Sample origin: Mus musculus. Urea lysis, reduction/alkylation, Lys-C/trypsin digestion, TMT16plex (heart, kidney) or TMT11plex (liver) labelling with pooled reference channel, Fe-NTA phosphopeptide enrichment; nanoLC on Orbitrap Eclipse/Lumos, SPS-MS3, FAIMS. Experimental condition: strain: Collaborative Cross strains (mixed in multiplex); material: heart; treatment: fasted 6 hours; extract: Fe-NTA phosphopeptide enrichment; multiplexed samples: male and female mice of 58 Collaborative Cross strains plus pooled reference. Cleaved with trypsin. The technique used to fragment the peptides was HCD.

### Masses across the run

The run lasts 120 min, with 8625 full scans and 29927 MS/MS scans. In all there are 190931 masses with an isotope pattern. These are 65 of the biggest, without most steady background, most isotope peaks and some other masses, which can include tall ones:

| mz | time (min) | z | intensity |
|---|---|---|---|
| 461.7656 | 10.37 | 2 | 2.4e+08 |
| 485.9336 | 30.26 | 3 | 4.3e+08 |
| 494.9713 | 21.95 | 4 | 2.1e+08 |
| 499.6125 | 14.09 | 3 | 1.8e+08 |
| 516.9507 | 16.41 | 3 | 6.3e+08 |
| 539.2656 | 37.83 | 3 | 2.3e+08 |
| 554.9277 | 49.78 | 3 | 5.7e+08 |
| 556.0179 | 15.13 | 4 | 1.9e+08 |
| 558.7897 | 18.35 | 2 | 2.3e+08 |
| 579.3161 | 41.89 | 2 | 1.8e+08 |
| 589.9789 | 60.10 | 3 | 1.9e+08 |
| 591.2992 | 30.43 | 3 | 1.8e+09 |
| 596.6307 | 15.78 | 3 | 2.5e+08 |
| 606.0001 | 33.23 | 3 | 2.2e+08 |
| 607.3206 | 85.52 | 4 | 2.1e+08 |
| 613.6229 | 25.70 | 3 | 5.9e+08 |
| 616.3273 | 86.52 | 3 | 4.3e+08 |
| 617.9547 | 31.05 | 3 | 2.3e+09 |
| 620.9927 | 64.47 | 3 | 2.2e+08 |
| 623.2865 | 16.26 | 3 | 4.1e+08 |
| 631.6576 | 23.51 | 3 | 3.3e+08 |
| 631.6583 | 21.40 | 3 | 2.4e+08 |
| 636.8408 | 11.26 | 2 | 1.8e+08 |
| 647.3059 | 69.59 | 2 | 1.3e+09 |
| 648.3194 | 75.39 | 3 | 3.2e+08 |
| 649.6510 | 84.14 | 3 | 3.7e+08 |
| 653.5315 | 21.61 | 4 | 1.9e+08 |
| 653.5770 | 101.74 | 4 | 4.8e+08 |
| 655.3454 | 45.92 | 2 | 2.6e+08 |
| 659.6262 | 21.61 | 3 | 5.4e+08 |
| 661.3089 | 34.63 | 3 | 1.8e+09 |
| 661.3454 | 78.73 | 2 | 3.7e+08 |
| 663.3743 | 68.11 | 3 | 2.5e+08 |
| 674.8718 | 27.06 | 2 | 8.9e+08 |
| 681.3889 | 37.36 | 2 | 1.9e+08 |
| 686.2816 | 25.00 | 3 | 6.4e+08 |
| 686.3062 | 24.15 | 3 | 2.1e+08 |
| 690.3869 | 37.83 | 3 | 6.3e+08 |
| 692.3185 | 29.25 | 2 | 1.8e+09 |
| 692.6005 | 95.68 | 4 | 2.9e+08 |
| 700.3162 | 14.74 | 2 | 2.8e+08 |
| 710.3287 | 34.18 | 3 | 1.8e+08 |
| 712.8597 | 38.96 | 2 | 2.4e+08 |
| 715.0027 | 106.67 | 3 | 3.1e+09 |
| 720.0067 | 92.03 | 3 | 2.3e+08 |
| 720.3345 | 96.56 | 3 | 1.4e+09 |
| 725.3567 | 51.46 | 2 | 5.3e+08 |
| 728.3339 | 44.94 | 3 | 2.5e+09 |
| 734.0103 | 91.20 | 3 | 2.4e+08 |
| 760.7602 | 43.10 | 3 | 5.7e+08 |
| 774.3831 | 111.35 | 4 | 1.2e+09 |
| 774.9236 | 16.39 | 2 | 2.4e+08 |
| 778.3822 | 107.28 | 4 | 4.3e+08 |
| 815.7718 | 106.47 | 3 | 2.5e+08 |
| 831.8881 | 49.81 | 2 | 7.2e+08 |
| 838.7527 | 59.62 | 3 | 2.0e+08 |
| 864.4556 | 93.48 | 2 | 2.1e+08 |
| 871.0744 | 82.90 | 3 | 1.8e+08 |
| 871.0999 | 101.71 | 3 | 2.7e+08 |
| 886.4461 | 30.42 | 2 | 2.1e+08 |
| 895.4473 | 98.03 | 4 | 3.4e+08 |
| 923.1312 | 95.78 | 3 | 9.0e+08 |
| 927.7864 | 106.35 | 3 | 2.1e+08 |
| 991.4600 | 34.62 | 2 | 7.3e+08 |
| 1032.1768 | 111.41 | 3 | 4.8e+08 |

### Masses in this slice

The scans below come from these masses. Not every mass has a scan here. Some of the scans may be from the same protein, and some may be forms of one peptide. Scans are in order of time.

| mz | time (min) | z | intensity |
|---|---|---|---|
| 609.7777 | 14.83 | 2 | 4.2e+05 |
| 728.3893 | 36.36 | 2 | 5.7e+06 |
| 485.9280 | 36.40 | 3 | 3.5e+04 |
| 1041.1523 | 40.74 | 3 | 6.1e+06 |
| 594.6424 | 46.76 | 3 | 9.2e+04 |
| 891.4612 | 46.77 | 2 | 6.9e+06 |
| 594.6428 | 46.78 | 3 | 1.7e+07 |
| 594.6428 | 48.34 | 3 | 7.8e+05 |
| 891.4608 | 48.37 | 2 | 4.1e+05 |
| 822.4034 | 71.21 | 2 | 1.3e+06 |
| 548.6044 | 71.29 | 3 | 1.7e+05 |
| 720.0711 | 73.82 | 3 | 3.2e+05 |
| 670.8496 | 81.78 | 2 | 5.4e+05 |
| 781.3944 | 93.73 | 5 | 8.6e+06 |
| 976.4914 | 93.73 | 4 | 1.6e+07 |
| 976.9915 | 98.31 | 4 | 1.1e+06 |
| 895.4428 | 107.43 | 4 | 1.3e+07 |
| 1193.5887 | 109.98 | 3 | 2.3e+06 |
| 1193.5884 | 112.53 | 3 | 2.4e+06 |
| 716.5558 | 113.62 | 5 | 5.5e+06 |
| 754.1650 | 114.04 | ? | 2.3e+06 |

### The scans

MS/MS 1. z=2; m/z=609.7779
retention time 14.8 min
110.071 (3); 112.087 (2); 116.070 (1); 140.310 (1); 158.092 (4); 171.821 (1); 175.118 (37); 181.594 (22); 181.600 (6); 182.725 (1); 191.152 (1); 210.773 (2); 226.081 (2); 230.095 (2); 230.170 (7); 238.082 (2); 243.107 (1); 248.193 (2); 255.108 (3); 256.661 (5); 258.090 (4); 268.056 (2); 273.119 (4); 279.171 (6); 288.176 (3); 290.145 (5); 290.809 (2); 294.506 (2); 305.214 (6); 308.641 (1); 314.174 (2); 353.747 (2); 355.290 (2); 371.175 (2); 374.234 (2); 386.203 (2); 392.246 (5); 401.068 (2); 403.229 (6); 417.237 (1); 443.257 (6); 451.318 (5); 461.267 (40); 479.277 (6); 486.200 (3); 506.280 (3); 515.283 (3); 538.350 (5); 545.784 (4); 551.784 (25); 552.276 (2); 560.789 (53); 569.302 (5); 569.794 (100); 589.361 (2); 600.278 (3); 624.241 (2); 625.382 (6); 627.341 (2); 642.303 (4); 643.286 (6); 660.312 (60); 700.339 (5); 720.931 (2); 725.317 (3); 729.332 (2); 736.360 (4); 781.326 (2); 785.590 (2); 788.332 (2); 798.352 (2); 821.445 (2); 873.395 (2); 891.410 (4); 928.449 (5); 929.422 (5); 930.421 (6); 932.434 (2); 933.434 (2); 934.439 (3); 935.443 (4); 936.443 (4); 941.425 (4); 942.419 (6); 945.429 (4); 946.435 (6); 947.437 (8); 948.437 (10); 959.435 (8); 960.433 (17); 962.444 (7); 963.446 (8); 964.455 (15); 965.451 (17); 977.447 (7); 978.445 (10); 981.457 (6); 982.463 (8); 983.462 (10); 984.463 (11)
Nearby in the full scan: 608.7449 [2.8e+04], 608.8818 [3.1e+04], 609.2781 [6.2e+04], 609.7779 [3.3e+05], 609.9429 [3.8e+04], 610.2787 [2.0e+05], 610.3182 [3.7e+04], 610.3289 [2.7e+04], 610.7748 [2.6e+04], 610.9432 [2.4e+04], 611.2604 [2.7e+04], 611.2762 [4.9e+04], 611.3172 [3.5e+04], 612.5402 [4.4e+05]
Proposed peptide: [TMTpro]-SS[Phospho]PC[Carbamidomethyl]LDR
Posterior probability: 98%
Protein: Ankyrin 2, brain (Ank2, A0A1D5RLB2)
Ions assigned: 112.087 [imm R-NH3], 158.092 [y1-NH3+], 175.118 [y1+], 273.119 [y2-NH3+], 290.145 [y2+], 305.214 [whole tag], 371.175 [internal PC[Carbamidomethyl]L], 386.203 [y3-NH3+], 392.246 [b1+], 403.229 [y3+], 461.267 [b2-H3PO4+], 486.200 [internal PC[Carbamidomethyl]LD], 560.789 [precursor-H3PO4++], 642.303 [y5-H2O+], 643.286 [y5-NH3+], 660.312 [y5+], 729.332 [y6-H3PO4+]

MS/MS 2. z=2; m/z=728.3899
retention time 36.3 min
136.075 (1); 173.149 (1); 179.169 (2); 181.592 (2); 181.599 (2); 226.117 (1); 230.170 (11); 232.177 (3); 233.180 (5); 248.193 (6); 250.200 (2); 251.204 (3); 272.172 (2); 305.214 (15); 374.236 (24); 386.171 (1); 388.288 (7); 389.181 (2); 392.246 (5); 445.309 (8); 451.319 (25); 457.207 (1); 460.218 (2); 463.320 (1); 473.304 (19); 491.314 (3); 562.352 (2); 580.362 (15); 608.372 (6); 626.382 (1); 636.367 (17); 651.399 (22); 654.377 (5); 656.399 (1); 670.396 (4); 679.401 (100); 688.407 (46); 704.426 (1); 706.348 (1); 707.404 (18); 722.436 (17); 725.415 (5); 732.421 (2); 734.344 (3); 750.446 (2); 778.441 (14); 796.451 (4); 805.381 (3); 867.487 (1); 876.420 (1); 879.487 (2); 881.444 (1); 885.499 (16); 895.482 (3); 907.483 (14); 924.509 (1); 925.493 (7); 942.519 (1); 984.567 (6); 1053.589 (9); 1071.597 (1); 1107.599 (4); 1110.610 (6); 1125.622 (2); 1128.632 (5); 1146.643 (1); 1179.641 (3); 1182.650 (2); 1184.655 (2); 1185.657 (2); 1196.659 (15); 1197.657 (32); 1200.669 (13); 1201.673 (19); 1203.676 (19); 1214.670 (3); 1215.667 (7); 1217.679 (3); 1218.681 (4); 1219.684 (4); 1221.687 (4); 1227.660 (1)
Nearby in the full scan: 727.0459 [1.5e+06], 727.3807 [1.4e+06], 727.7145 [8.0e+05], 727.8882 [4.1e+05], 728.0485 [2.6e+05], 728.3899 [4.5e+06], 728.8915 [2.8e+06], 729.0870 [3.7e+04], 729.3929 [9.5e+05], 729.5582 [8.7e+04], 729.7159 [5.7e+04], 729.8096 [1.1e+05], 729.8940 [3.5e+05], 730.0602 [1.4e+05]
Proposed peptide: [TMTpro]-S[Phospho]VYAAEK[TMTpro]
Posterior probability: 99%
Protein: Cysteine and glycine-rich protein 3 (Csrp3, P50462) (or a close relative)
Ions assigned: 136.075 [imm Y], 305.214 [whole tag], 451.319 [y1+], 473.304 [b2-H3PO4+], 562.352 [y2-H2O+], 580.362 [y2+], 636.367 [b3-H3PO4+], 651.399 [y3+], 679.401 [precursor-H3PO4++], 704.426 [y4-H2O+], 706.348 [a3+], 707.404 [b4-H3PO4+], 722.436 [y4+], 734.344 [b3+], 778.441 [b5-H3PO4+], 805.381 [b4+], 867.487 [y5-H2O+], 876.420 [b5+], 885.499 [y5+], 907.483 [b6-H3PO4+], 984.567 [y6+]

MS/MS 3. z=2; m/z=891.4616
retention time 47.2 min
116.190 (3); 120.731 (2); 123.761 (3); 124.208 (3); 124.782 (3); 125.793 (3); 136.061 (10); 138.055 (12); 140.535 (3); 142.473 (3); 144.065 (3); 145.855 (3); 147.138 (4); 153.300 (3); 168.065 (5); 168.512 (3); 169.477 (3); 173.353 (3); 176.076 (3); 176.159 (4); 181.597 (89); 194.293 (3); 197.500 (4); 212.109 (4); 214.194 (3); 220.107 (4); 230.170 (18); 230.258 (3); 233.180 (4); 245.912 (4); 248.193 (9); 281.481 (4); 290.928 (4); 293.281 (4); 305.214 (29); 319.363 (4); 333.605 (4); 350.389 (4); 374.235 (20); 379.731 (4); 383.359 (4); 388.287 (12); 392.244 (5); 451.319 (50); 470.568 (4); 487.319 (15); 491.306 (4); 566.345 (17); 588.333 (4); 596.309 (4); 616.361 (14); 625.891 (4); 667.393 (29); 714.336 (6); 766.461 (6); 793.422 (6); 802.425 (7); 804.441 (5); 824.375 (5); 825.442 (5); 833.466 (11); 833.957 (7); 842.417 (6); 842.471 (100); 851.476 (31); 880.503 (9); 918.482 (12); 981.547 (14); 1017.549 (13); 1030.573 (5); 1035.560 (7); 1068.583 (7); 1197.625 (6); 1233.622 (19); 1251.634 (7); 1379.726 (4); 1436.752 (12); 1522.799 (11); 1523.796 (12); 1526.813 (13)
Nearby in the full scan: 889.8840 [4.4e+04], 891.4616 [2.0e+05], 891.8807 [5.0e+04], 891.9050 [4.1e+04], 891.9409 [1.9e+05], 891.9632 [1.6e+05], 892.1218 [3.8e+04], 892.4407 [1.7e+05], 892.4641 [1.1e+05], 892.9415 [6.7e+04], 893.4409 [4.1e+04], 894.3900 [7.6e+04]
Proposed peptide: [TMTpro]-S[Phospho]LESTNVTDK[TMTpro]
Posterior probability: 99%
Protein: Cysteine and glycine-rich protein 3 (Csrp3, P50462)
Ions assigned: 305.214 [whole tag], 451.319 [y1+], 487.319 [b2-H3PO4+], 566.345 [y2+], 616.361 [b3-H3PO4+], 667.393 [y3+], 714.336 [b3+], 766.461 [y4+], 804.441 [b5-H3PO4+], 842.471 [precursor-H3PO4++], 880.503 [y5+], 918.482 [b6-H3PO4+], 981.547 [y6+], 1017.549 [b7-H3PO4+], 1068.583 [y7+], 1197.625 [y8+], 1233.622 [b9-H3PO4+]

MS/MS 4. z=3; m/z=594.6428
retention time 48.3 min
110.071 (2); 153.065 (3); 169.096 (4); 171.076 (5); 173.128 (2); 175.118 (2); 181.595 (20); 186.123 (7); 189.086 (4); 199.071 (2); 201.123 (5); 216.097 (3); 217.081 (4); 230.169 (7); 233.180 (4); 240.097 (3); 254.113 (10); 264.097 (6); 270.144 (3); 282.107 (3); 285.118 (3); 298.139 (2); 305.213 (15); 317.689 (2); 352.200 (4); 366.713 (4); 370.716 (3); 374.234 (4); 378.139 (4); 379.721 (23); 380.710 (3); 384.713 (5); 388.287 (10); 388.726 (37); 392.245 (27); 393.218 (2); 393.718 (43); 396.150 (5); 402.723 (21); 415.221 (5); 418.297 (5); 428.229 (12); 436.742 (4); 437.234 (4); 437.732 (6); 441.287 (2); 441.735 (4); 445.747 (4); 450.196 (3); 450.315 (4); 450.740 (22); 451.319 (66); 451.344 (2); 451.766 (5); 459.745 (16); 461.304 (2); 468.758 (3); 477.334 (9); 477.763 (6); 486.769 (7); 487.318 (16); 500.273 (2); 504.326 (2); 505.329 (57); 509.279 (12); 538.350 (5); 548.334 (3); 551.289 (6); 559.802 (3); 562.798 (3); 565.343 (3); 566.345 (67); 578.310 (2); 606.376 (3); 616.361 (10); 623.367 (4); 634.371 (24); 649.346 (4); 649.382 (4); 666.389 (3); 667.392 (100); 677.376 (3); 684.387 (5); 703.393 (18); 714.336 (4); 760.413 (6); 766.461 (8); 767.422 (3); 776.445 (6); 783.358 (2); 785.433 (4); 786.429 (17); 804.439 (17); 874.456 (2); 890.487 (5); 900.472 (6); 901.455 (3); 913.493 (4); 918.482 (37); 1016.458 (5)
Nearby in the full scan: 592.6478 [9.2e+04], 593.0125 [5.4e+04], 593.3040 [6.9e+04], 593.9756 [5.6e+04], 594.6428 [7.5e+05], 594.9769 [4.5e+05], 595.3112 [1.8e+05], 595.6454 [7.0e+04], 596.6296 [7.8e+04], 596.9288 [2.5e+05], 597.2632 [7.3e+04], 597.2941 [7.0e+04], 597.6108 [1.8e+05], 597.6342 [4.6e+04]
Same neutral mass as scan 3, in a different charge state. A modification may sit on another residue here, which would move the fragments between the two sites. Shared peaks include scan 3's y1+, y2+, y3+ and y4+.
Proposed peptide: [TMTpro]-SLES[Phospho]TNVTDK[TMTpro]
Posterior probability: 98%
Protein: Cysteine and glycine-rich protein 3 (Csrp3, P50462)
Ions assigned: 173.128 [internal VT-CO], 189.086 [internal TD-CO], 199.071 [internal TD-H2O], 201.123 [internal VT], 216.097 [internal TN], 217.081 [internal TD], 305.213 [whole tag], 392.245 [b1+], 451.319 [y1+], 477.334 [a2+], 487.318 [b2-H2O+], 505.329 [b2+], 548.334 [y2-H2O+], 566.345 [y2+], 606.376 [a3+], 616.361 [b3-H2O+], 634.371 [b3+], 649.382 [y3-H2O+], 667.392 [y3+], 703.393 [b4-H3PO4+], 766.461 [y4+], 783.358 [b4-H2O+], 804.439 [b5-H3PO4+], 918.482 [b6-H3PO4+], 1016.458 [b6+]

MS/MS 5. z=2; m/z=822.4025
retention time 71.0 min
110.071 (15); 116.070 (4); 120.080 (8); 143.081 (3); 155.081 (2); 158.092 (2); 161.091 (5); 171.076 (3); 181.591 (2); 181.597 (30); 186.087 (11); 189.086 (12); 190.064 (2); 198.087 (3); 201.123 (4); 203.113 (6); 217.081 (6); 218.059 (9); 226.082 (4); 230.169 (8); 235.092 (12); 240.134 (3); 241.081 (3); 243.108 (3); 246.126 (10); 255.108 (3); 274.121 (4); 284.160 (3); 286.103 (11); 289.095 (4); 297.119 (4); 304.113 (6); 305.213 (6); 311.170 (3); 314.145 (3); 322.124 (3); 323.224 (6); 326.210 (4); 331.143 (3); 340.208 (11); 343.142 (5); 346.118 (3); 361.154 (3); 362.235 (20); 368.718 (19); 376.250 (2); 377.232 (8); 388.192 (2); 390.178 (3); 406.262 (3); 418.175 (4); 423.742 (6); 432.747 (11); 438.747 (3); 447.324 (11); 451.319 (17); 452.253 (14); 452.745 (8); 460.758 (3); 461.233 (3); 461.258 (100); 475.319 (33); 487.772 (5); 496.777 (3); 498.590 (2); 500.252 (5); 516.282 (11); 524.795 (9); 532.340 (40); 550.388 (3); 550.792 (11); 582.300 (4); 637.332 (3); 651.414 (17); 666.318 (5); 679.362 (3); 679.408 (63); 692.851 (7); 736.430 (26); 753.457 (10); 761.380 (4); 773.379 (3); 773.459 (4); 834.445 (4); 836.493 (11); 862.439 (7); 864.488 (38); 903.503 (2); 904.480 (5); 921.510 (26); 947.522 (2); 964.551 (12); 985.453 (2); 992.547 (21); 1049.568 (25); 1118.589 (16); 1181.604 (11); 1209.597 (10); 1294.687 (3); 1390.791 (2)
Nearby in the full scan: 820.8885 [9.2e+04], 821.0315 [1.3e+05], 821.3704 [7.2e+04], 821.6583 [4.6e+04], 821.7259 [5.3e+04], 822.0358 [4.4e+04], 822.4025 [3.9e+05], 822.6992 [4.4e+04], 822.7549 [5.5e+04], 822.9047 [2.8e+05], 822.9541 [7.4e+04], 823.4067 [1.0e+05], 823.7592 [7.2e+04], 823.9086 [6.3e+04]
Proposed peptide: [TMTpro]-GIGFGQGAGC[Carbamidomethyl]LSTD
Posterior probability: 99%
Protein: Cysteine and glycine-rich protein 3 (Csrp3, P50462)
Ions assigned: 120.080 [imm F], 186.087 [internal GAG], 217.081 [y2-H2O+], 235.092 [y2+], 243.108 [internal GQG], 289.095 [internal AGC[Carbamidomethyl]], 304.113 [y3-H2O+], 305.213 [whole tag], 314.145 [internal GQGA], 322.124 [y3+], 331.143 [internal GC[Carbamidomethyl]L], 343.142 [internal C[Carbamidomethyl]LS-H2O], 346.118 [internal GAGC[Carbamidomethyl]], 361.154 [internal C[Carbamidomethyl]LS], 362.235 [b1+], 390.178 [internal GFGQ], 418.175 [internal GC[Carbamidomethyl]LS], 447.324 [a2+], 475.319 [b2+], 532.340 [b3+], 651.414 [a4+], 679.408 [b4+], 736.430 [b5+], 836.493 [a6+], 864.488 [b6+], 903.503 [b7-H2O+], 904.480 [b7-NH3+], 921.510 [b7+], 964.551 [a8+], 992.547 [b8+], 1049.568 [b9+], 1181.604 [a10+], 1209.597 [b10+]

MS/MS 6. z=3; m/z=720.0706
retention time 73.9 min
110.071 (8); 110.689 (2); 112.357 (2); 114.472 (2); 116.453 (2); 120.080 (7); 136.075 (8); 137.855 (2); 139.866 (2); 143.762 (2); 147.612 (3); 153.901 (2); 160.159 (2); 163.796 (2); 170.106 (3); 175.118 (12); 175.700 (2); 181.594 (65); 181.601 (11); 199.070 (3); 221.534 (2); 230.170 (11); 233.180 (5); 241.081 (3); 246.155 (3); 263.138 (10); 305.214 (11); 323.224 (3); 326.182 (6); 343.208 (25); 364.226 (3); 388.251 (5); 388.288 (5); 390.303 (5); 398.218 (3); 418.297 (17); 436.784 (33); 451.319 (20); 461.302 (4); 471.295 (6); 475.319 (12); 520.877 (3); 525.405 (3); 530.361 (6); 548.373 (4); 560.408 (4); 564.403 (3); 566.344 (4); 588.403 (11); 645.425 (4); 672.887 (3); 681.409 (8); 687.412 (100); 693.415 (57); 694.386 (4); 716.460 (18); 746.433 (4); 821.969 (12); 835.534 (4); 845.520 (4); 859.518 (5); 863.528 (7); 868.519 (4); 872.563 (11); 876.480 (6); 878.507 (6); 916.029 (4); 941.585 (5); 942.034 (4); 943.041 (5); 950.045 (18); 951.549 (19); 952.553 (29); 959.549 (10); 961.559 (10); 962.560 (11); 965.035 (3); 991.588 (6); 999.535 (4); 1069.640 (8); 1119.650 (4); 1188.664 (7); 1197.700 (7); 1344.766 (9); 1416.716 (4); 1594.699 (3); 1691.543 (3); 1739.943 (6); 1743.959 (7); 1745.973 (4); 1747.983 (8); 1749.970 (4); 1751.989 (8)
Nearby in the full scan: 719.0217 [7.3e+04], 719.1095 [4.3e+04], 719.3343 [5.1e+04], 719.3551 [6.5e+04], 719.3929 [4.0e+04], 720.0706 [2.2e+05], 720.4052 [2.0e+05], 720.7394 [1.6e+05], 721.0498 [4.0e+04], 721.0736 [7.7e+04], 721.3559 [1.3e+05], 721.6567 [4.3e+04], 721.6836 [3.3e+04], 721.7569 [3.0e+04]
Proposed peptide: [TMTpro]-LGLQFQQS[Phospho]PK[TMTpro]PAR
Posterior probability: 99%
Protein: Cysteine and glycine-rich protein 3 (Csrp3, P50462)
Ions assigned: 120.080 [imm F], 175.118 [y1+], 246.155 [y2+], 305.214 [whole tag], 326.182 [y3-NH3+], 343.208 [y3+], 390.303 [a1+], 418.297 [b1+], 436.784 [y5++], 471.295 [y6-H3PO4++], 475.319 [b2+], 530.361 [internal PK[TMTpro]], 560.408 [a3+], 588.403 [b3+], 672.887 [y9-H3PO4++], 687.412 [precursor-H3PO4+++], 716.460 [b4+], 821.969 [y12-H3PO4++], 835.534 [a5+], 845.520 [b5-H2O+], 859.518 [b10-H3PO4++], 863.528 [b5+], 872.563 [y5+], 941.585 [y6-H3PO4+], 991.588 [b6+], 1069.640 [y7-H3PO4+], 1119.650 [b7+], 1188.664 [b8-H3PO4+], 1197.700 [y8-H3PO4+], 1344.766 [y9-H3PO4+]

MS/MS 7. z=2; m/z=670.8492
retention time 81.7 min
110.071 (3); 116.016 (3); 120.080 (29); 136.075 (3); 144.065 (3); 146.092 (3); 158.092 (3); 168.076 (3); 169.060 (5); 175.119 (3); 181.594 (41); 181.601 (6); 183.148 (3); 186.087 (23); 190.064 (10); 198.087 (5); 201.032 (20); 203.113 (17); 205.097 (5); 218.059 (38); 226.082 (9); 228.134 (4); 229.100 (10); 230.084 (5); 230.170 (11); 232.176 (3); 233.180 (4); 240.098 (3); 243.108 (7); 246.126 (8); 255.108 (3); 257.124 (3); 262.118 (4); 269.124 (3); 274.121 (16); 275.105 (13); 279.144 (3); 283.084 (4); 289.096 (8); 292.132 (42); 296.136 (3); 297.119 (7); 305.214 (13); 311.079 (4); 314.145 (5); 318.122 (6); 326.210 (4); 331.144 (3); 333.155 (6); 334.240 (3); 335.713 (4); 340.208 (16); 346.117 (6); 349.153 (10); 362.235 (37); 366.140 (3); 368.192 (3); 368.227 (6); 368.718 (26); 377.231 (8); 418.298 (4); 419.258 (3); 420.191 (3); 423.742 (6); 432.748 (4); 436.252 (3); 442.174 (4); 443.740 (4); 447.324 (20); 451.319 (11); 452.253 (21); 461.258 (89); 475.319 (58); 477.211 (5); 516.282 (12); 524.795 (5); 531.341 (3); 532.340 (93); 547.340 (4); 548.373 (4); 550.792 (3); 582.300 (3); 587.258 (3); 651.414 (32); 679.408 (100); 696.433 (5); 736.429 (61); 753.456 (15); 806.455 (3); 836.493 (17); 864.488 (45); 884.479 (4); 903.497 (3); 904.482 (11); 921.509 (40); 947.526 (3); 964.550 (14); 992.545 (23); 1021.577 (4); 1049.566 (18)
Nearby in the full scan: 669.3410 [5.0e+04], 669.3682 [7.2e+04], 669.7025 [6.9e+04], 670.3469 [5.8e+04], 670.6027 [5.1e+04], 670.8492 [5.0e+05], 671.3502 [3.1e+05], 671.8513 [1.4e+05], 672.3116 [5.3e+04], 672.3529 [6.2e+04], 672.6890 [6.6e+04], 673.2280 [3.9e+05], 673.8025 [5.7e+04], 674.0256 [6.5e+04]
Against scan 5, this peptide measures about 303.11 Da lighter. Recurring here: that scan's b2+, b3+, b4+, b5+, b6+, b7+, b8+ and b9+.
Proposed peptide: [TMTpro]-GIGFGQGAGC[Carbamidomethyl]L
Posterior probability: 99%
Protein: Cysteine and glycine-rich protein 3 (Csrp3, P50462)
Ions assigned: 120.080 [imm F], 158.092 [internal GQ-CO], 186.087 [internal GQ], 190.064 [internal GC[Carbamidomethyl]-CO], 205.097 [internal GF], 218.059 [internal GC[Carbamidomethyl]], 243.108 [internal GQG], 257.124 [internal QGA], 262.118 [internal GFG], 274.121 [y2-H2O+], 289.096 [internal AGC[Carbamidomethyl]], 292.132 [y2+], 305.214 [whole tag], 314.145 [internal GQGA], 331.144 [y3-H2O+], 333.155 [internal FGQ], 334.240 [a1+], 346.117 [internal GAGC[Carbamidomethyl]], 349.153 [y3+], 362.235 [b1+], 420.191 [y4+], 447.324 [a2+], 475.319 [b2+], 477.211 [y5+], 532.340 [b3+], 651.414 [a4+], 679.408 [b4+], 736.429 [b5+], 836.493 [a6+], 864.488 [b6+], 903.497 [b7-H2O+], 904.482 [b7-NH3+], 921.509 [b7+], 964.550 [a8+], 992.545 [b8+], 1021.577 [a9+], 1049.566 [b9+]

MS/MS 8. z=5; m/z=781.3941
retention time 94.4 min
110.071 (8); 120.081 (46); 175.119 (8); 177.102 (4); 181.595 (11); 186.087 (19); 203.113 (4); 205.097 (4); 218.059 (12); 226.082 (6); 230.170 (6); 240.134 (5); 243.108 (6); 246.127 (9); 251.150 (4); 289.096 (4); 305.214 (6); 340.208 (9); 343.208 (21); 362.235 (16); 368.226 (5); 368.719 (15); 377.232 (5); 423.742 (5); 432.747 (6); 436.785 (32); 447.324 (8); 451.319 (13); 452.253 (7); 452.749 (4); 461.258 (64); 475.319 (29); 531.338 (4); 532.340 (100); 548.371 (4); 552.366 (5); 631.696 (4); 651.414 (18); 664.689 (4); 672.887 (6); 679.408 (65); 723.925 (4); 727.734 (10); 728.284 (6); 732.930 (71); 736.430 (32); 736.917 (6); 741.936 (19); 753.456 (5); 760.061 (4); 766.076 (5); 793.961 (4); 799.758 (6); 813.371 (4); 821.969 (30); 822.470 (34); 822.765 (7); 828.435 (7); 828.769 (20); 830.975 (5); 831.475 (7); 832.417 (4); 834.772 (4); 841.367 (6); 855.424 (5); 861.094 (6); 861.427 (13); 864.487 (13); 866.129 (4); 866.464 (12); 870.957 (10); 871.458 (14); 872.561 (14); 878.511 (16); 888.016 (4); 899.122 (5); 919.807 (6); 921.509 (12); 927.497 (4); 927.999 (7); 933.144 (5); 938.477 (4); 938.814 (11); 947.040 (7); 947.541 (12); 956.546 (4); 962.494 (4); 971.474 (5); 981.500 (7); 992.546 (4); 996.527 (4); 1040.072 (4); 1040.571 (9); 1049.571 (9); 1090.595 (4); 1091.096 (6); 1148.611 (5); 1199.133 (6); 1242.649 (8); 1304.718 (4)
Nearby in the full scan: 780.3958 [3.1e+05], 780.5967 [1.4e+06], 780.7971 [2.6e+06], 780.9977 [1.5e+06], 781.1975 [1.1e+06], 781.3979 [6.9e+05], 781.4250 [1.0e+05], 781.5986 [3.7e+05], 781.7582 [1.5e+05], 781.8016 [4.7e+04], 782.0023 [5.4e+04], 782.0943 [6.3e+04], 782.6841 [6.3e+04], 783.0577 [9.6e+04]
Relative to scan 6, the neutral mass is about 1744.74 Da heavier. The peaks in common include that scan's y1+, y3+, y5+ and y5++.
Proposed peptide: [TMTpro]-GIGFGQGAGC[Carbamidomethyl]LSTDTGEHLGLQFQQS[Phospho]PK[TMTpro]PAR
Posterior probability: 99%
Protein: Cysteine and glycine-rich protein 3 (Csrp3, P50462)
Ions assigned: 110.071 [imm H], 120.081 [imm F], 175.119 [y1+], 177.102 [internal GF-CO], 186.087 [internal GQ], 205.097 [internal GF], 218.059 [internal GC[Carbamidomethyl]], 243.108 [internal GQG], 251.150 [internal HL], 289.096 [internal AGC[Carbamidomethyl]], 305.214 [whole tag], 343.208 [y3+], 362.235 [b1+], 436.785 [y5++], 447.324 [a2+], 475.319 [b2+], 532.340 [b3+], 651.414 [a4+], 672.887 [y9-H3PO4++], 679.408 [b4+], 736.430 [b5+], 736.917 [y10-H3PO4++], 760.061 [y17+++], 821.969 [y12-H3PO4++], 822.470 [y12-H3PO4++ 13C], 861.094 [y20+++], 861.427 [y20+++ 13C], 864.487 [b6+], 870.957 [y12++], 871.458 [y12++ 13C], 872.561 [y5+], 878.511 [y13-H3PO4++], 921.509 [b7+], 927.497 [y13++], 927.999 [y13++ 13C], 947.040 [y14-H3PO4++], 947.541 [y14-H3PO4++ 13C], 992.546 [b8+], 1040.072 [y16-H3PO4++], 1040.571 [y16-H3PO4++ 13C], 1049.571 [b9+], 1090.595 [y17-H3PO4++], 1091.096 [y17-H3PO4++ 13C]

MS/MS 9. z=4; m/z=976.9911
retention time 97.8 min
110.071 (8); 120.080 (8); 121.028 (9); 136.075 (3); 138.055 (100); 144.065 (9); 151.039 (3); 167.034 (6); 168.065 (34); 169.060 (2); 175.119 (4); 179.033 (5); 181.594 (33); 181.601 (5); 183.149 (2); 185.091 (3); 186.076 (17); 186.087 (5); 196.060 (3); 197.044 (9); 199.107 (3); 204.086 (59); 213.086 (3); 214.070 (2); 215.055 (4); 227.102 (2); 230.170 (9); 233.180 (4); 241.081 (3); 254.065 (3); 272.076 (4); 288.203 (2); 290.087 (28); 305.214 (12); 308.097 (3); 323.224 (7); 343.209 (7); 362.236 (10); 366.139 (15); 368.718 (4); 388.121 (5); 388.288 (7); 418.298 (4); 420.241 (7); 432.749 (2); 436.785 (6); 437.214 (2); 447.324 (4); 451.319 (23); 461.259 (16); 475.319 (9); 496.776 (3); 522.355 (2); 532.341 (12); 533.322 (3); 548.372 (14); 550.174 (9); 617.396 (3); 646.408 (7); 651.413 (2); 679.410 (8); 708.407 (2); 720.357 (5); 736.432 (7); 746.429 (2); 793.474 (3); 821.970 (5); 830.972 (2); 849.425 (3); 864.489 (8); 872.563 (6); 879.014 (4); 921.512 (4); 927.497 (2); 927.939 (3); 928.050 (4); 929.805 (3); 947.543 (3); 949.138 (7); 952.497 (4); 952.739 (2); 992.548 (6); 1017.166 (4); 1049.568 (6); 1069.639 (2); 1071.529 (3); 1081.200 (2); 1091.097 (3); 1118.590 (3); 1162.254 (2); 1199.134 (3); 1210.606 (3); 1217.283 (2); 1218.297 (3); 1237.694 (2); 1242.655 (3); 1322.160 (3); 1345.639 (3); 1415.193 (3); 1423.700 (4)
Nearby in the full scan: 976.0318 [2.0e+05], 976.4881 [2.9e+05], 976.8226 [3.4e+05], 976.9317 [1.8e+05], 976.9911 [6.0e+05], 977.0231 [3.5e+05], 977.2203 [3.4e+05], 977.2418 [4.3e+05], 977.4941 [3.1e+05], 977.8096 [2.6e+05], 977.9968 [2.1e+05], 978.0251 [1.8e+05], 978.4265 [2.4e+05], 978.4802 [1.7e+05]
Proposed peptide: [TMTpro]-GIGFGQGAGC[Carbamidomethyl]LSTDTGEHLGLQFQQS[Phospho]PK[TMTpro]PAR via the M+2 peak
Posterior probability: 90%
Protein: Cysteine and glycine-rich protein 3 (Csrp3, P50462)
Ions assigned: 110.071 [imm H], 120.080 [imm F], 175.119 [y1+], 305.214 [whole tag], 343.209 [y3+], 362.236 [b1+], 436.785 [y5++], 447.324 [a2+], 475.319 [b2+], 532.341 [b3+], 651.413 [a4+], 679.410 [b4+], 736.432 [b5+], 821.970 [y12-H3PO4++], 864.489 [b6+], 872.563 [y5+], 921.512 [b7+], 927.497 [y13++], 992.548 [b8+], 1049.568 [b9+], 1069.639 [y7-H3PO4+], 1423.700 [b25-H2O++]

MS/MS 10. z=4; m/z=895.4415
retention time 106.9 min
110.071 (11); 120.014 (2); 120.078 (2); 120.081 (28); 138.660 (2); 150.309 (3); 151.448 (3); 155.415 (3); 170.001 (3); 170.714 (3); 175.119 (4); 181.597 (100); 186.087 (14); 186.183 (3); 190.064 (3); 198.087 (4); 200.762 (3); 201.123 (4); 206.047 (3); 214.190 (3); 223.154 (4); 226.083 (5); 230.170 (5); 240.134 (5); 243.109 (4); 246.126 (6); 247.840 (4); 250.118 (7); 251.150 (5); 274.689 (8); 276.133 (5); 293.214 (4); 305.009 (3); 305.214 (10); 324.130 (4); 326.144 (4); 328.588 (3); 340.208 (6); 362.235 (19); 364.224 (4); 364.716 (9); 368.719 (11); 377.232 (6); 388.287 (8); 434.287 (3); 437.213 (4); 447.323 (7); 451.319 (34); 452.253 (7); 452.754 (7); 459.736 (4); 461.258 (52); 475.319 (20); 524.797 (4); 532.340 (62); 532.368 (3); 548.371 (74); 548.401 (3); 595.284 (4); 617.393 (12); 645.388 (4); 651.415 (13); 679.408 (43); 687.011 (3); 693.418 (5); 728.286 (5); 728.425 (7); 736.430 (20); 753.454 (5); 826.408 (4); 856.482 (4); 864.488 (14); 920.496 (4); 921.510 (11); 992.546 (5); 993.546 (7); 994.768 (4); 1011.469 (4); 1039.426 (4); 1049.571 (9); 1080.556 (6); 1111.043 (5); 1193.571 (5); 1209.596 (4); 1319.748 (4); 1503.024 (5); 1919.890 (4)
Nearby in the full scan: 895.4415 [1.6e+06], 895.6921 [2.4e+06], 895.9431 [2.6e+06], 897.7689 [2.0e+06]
Against scan 8, this peptide measures about 324.20 Da lighter. Shared peaks include that scan's b2+, b3+, b4+, b5+, b6+, b7+, b8+ and b9+. Moved by the same mass, divided by the ion's charge: that scan's y5+ to 548.371 (y2+ here), y5++ to 274.689 (y2++ here).
Proposed peptide: [TMTpro]-GIGFGQGAGC[Carbamidomethyl]LSTDTGEHLGLQFQQS[Phospho]PK[TMTpro]
Posterior probability: 90%
Protein: Cysteine and glycine-rich protein 3 (Csrp3, P50462)
Ions assigned: 110.071 [imm H], 120.081 [imm F], 186.087 [internal GQ], 201.123 [internal LS], 223.154 [internal HL-CO], 243.109 [internal GQG], 251.150 [internal HL], 274.689 [y2++], 276.133 [internal QF], 305.214 [whole tag], 324.130 [internal GEH], 362.235 [b1+], 437.213 [internal GEHL], 447.323 [a2+], 451.319 [y1+], 475.319 [b2+], 532.340 [b3+], 548.371 [y2+], 617.393 [y3-H3PO4+], 651.415 [a4+], 679.408 [b4+], 736.430 [b5+], 826.408 [y4-NH3+], 864.488 [b6+], 921.510 [b7+], 992.546 [b8+], 1049.571 [b9+], 1209.596 [b10+]

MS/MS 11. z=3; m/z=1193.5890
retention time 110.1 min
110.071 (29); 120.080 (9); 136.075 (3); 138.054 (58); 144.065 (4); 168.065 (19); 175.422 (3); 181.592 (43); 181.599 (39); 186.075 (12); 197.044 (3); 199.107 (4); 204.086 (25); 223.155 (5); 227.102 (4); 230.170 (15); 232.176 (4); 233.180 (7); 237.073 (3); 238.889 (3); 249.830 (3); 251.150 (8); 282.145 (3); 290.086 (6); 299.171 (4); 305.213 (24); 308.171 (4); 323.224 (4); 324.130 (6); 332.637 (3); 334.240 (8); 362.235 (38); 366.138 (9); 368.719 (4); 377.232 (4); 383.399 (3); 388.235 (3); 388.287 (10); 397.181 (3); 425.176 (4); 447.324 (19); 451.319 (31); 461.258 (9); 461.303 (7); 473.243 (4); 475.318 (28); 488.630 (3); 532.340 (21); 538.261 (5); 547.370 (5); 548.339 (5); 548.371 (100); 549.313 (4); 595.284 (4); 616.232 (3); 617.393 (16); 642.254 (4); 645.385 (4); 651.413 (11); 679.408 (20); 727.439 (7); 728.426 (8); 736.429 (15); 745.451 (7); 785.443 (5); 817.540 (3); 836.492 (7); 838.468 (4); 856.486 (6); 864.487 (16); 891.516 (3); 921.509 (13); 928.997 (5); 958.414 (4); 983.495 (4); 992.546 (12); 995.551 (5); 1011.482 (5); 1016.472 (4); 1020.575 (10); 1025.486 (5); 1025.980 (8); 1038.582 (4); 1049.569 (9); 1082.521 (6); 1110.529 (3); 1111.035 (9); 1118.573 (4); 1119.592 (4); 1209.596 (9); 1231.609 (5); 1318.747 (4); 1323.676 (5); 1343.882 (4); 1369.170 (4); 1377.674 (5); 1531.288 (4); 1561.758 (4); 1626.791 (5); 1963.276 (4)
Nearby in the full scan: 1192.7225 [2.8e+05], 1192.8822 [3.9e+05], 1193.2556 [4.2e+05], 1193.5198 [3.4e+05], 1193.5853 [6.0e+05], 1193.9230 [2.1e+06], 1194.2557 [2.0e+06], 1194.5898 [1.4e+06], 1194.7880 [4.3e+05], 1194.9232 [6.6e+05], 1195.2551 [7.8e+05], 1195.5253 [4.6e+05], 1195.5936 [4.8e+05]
The same neutral mass as scan 10, in a different charge state, but 3 min later. The peaks in common include that scan's b5+, b6+, b7+, b8+, b9+, b10+, y1+ and y2+.
Proposed peptide: [TMTpro]-GIGFGQGAGC[Carbamidomethyl]LSTDTGEHLGLQFQQS[Phospho]PK[TMTpro]
Posterior probability: 99%
Protein: Cysteine and glycine-rich protein 3 (Csrp3, P50462)
Ions assigned: 110.071 [imm H], 120.080 [imm F], 223.155 [internal HL-CO], 251.150 [internal HL], 299.171 [internal GLQ], 305.213 [whole tag], 308.171 [internal HLG], 324.130 [internal GEH], 334.240 [a1+], 362.235 [b1+], 425.176 [internal TGEH], 447.324 [a2+], 451.319 [y1+], 475.318 [b2+], 532.340 [b3+], 548.371 [y2+], 617.393 [y3-H3PO4+], 651.413 [a4+], 679.408 [b4+], 736.429 [b5+], 745.451 [y4-H3PO4+], 836.492 [a6+], 864.487 [b6+], 921.509 [b7+], 992.546 [b8+], 1016.472 [b18-H2O++], 1020.575 [y6-H3PO4+], 1025.486 [b18++], 1025.980 [b18++ 13C], 1049.569 [b9+], 1110.529 [b20++], 1111.035 [b20++ 13C], 1209.596 [b10+], 1318.747 [y9-H3PO4+]

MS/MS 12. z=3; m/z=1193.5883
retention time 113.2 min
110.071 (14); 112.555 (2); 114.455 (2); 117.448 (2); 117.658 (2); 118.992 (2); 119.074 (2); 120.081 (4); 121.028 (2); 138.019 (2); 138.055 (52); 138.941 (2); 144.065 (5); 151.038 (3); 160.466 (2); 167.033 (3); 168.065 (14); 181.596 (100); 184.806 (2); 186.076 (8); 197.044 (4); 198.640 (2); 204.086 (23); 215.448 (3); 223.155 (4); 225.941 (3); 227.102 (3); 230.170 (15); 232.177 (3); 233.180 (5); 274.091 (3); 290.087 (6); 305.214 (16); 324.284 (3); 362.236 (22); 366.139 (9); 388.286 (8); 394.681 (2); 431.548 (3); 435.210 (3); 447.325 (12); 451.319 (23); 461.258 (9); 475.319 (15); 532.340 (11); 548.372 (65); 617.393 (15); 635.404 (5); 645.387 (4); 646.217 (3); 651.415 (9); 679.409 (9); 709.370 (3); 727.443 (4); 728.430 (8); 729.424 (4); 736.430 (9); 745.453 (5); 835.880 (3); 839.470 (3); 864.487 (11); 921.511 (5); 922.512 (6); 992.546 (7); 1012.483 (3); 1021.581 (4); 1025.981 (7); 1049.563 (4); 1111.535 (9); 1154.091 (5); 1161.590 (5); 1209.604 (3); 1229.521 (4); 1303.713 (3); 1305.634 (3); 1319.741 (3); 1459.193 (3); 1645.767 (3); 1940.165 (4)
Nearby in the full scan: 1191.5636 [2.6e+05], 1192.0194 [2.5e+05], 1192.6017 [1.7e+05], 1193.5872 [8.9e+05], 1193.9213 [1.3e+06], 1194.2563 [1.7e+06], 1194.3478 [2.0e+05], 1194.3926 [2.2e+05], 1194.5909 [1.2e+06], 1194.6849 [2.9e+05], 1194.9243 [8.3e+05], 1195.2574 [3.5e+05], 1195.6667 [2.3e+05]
The same precursor as scan 11, but 3 min later. Shared peaks include that scan's b5+, b6+, b7+, b8+, b9+, b10+, y1+ and y2+.
Proposed peptide: [TMTpro]-GIGFGQGAGC[Carbamidomethyl]LSTDTGEHLGLQFQQS[Phospho]PK[TMTpro]
Posterior probability: 80%
Next best: [TMTpro]-GIGFGQGAGC[Carbamidomethyl]LS[Phospho]TDTGEHLGLQFQQSPK[TMTpro] 10%
The doubt is over which residue is modified.
Protein: Cysteine and glycine-rich protein 3 (Csrp3, P50462)
Ions assigned (top candidate): 110.071 [imm H], 120.081 [imm F], 305.214 [whole tag], 362.236 [b1+], 447.325 [a2+], 451.319 [y1+], 475.319 [b2+], 532.340 [b3+], 548.372 [y2+], 617.393 [y3-H3PO4+], 651.415 [a4+], 679.409 [b4+], 736.430 [b5+], 745.453 [y4-H3PO4+], 864.487 [b6+], 921.511 [b7+], 992.546 [b8+], 1049.563 [b9+], 1209.604 [b10+]

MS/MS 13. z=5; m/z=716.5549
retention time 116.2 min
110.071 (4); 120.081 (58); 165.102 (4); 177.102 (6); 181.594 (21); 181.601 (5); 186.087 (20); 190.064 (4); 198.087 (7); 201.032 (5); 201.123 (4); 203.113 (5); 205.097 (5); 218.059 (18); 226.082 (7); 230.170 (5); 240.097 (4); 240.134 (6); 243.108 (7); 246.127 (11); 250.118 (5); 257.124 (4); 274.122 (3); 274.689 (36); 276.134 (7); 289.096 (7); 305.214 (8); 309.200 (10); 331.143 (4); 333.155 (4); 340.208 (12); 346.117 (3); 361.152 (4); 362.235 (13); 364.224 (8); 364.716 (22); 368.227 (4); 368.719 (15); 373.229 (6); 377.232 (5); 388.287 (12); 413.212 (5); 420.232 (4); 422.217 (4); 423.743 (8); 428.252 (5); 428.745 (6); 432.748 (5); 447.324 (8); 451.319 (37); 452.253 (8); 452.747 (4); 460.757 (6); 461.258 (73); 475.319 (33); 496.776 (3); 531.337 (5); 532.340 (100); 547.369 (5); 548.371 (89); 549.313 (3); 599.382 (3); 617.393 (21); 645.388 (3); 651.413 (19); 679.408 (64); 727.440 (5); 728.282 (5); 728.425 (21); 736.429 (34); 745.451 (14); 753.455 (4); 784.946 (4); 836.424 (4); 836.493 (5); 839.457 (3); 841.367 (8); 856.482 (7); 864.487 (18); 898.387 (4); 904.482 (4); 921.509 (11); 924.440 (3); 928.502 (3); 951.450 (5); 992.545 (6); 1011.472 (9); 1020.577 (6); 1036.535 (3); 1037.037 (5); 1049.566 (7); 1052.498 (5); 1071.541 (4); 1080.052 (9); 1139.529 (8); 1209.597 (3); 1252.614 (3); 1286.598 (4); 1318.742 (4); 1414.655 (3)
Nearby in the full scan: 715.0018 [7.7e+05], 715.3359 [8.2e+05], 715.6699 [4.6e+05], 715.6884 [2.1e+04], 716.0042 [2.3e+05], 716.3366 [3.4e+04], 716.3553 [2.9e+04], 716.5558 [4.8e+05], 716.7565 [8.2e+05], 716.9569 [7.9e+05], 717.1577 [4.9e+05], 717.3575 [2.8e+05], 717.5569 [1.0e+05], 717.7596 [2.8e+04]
The same neutral mass as scan 10, at another charge, but 9 min later. Shared peaks include scan 10's b6+, b7+, b8+, b9+, b10+, y1+, y2+ and y2++.
Proposed peptide: [TMTpro]-GIGFGQGAGC[Carbamidomethyl]LSTDTGEHLGLQFQQS[Phospho]PK[TMTpro]
Posterior probability: 99%
Protein: Cysteine and glycine-rich protein 3 (Csrp3, P50462)
Ions assigned: 110.071 [imm H], 120.081 [imm F], 177.102 [internal GF-CO], 186.087 [internal GQ], 190.064 [internal GC[Carbamidomethyl]-CO], 201.123 [internal LS], 205.097 [internal GF], 218.059 [internal GC[Carbamidomethyl]], 243.108 [internal GQG], 246.127 [internal C[Carbamidomethyl]L-CO], 257.124 [internal QQ], 274.122 [internal C[Carbamidomethyl]L], 274.689 [y2++], 276.134 [internal QF], 289.096 [internal AGC[Carbamidomethyl]], 305.214 [whole tag], 309.200 [y3-H3PO4++], 331.143 [internal GC[Carbamidomethyl]L], 333.155 [internal FGQ], 346.117 [internal GAGC[Carbamidomethyl]], 361.152 [internal C[Carbamidomethyl]LS], 362.235 [b1+], 373.229 [y4-H3PO4++], 413.212 [y4-H2O++], 422.217 [y4++], 447.324 [a2+], 451.319 [y1+], 475.319 [b2+], 532.340 [b3+], 548.371 [y2+], 617.393 [y3-H3PO4+], 651.413 [a4+], 679.408 [b4+], 736.429 [b5+], 745.451 [y4-H3PO4+], 784.946 [y11-H3PO4++], 836.493 [a6+], 864.487 [b6+], 904.482 [b7-NH3+], 921.509 [b7+], 928.502 [y14-H3PO4++], 992.545 [b8+], 1020.577 [y6-H3PO4+], 1036.535 [y16-H3PO4++], 1037.037 [y16-H3PO4++ 13C], 1049.566 [b9+], 1080.052 [y17-H3PO4++], 1209.597 [b10+], 1318.742 [y9-H3PO4+]

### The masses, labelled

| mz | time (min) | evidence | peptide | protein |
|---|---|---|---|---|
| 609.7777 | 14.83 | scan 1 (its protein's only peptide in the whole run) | [TMTpro]-SS[Phospho]PC[Carbamidomethyl]LDR | Ank2 (rests on one peptide) |
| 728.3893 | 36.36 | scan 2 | [TMTpro]-S[Phospho]VYAAEK[TMTpro] | Csrp3 (or a close relative) |
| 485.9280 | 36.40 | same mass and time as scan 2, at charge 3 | [TMTpro]-S[Phospho]VYAAEK[TMTpro] | Csrp3 (or a close relative) |
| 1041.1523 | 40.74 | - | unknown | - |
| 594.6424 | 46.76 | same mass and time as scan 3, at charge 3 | [TMTpro]-S[Phospho]LESTNVTDK[TMTpro] | Csrp3 |
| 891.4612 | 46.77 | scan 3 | [TMTpro]-S[Phospho]LESTNVTDK[TMTpro] | Csrp3 |
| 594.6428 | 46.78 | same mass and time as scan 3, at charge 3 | [TMTpro]-S[Phospho]LESTNVTDK[TMTpro] | Csrp3 |
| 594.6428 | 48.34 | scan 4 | [TMTpro]-SLES[Phospho]TNVTDK[TMTpro] | Csrp3 |
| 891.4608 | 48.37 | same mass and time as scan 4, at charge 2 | [TMTpro]-SLES[Phospho]TNVTDK[TMTpro] | Csrp3 |
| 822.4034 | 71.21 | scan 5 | [TMTpro]-GIGFGQGAGC[Carbamidomethyl]LSTD | Csrp3 |
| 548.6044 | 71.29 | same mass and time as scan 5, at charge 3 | [TMTpro]-GIGFGQGAGC[Carbamidomethyl]LSTD | Csrp3 |
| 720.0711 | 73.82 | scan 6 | [TMTpro]-LGLQFQQS[Phospho]PK[TMTpro]PAR | Csrp3 |
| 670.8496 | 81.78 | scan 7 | [TMTpro]-GIGFGQGAGC[Carbamidomethyl]L | Csrp3 |
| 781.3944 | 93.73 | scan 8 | [TMTpro]-GIGFGQGAGC[Carbamidomethyl]LSTDTGEHLGLQFQQS[Phospho]PK[TMTpro]PAR | Csrp3 |
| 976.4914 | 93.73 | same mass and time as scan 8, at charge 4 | [TMTpro]-GIGFGQGAGC[Carbamidomethyl]LSTDTGEHLGLQFQQS[Phospho]PK[TMTpro]PAR | Csrp3 |
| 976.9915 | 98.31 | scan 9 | [TMTpro]-GIGFGQGAGC[Carbamidomethyl]LSTDTGEHLGLQFQQS[Phospho]PK[TMTpro]PAR via the M+2 peak | Csrp3 |
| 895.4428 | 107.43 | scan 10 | [TMTpro]-GIGFGQGAGC[Carbamidomethyl]LSTDTGEHLGLQFQQS[Phospho]PK[TMTpro] | Csrp3 |
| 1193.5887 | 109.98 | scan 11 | [TMTpro]-GIGFGQGAGC[Carbamidomethyl]LSTDTGEHLGLQFQQS[Phospho]PK[TMTpro] | Csrp3 |
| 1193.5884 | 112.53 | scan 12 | [TMTpro]-GIGFGQGAGC[Carbamidomethyl]LSTDTGEHLGLQFQQS[Phospho]PK[TMTpro] (site uncertain) | Csrp3 |
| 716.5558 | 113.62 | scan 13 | [TMTpro]-GIGFGQGAGC[Carbamidomethyl]LSTDTGEHLGLQFQQS[Phospho]PK[TMTpro] | Csrp3 |
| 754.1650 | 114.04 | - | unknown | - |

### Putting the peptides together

- Scans 2, 3, 4, 5, 6, 7, 8, 9, 10, 11, 12 and 13: 7 peptides of Cysteine and glycine-rich protein 3 (Csrp3, P50462). These scans cover residues 70-100, 126-132 and 153-162 of its 194 residues. 1 of the peptides could also come from a close relative.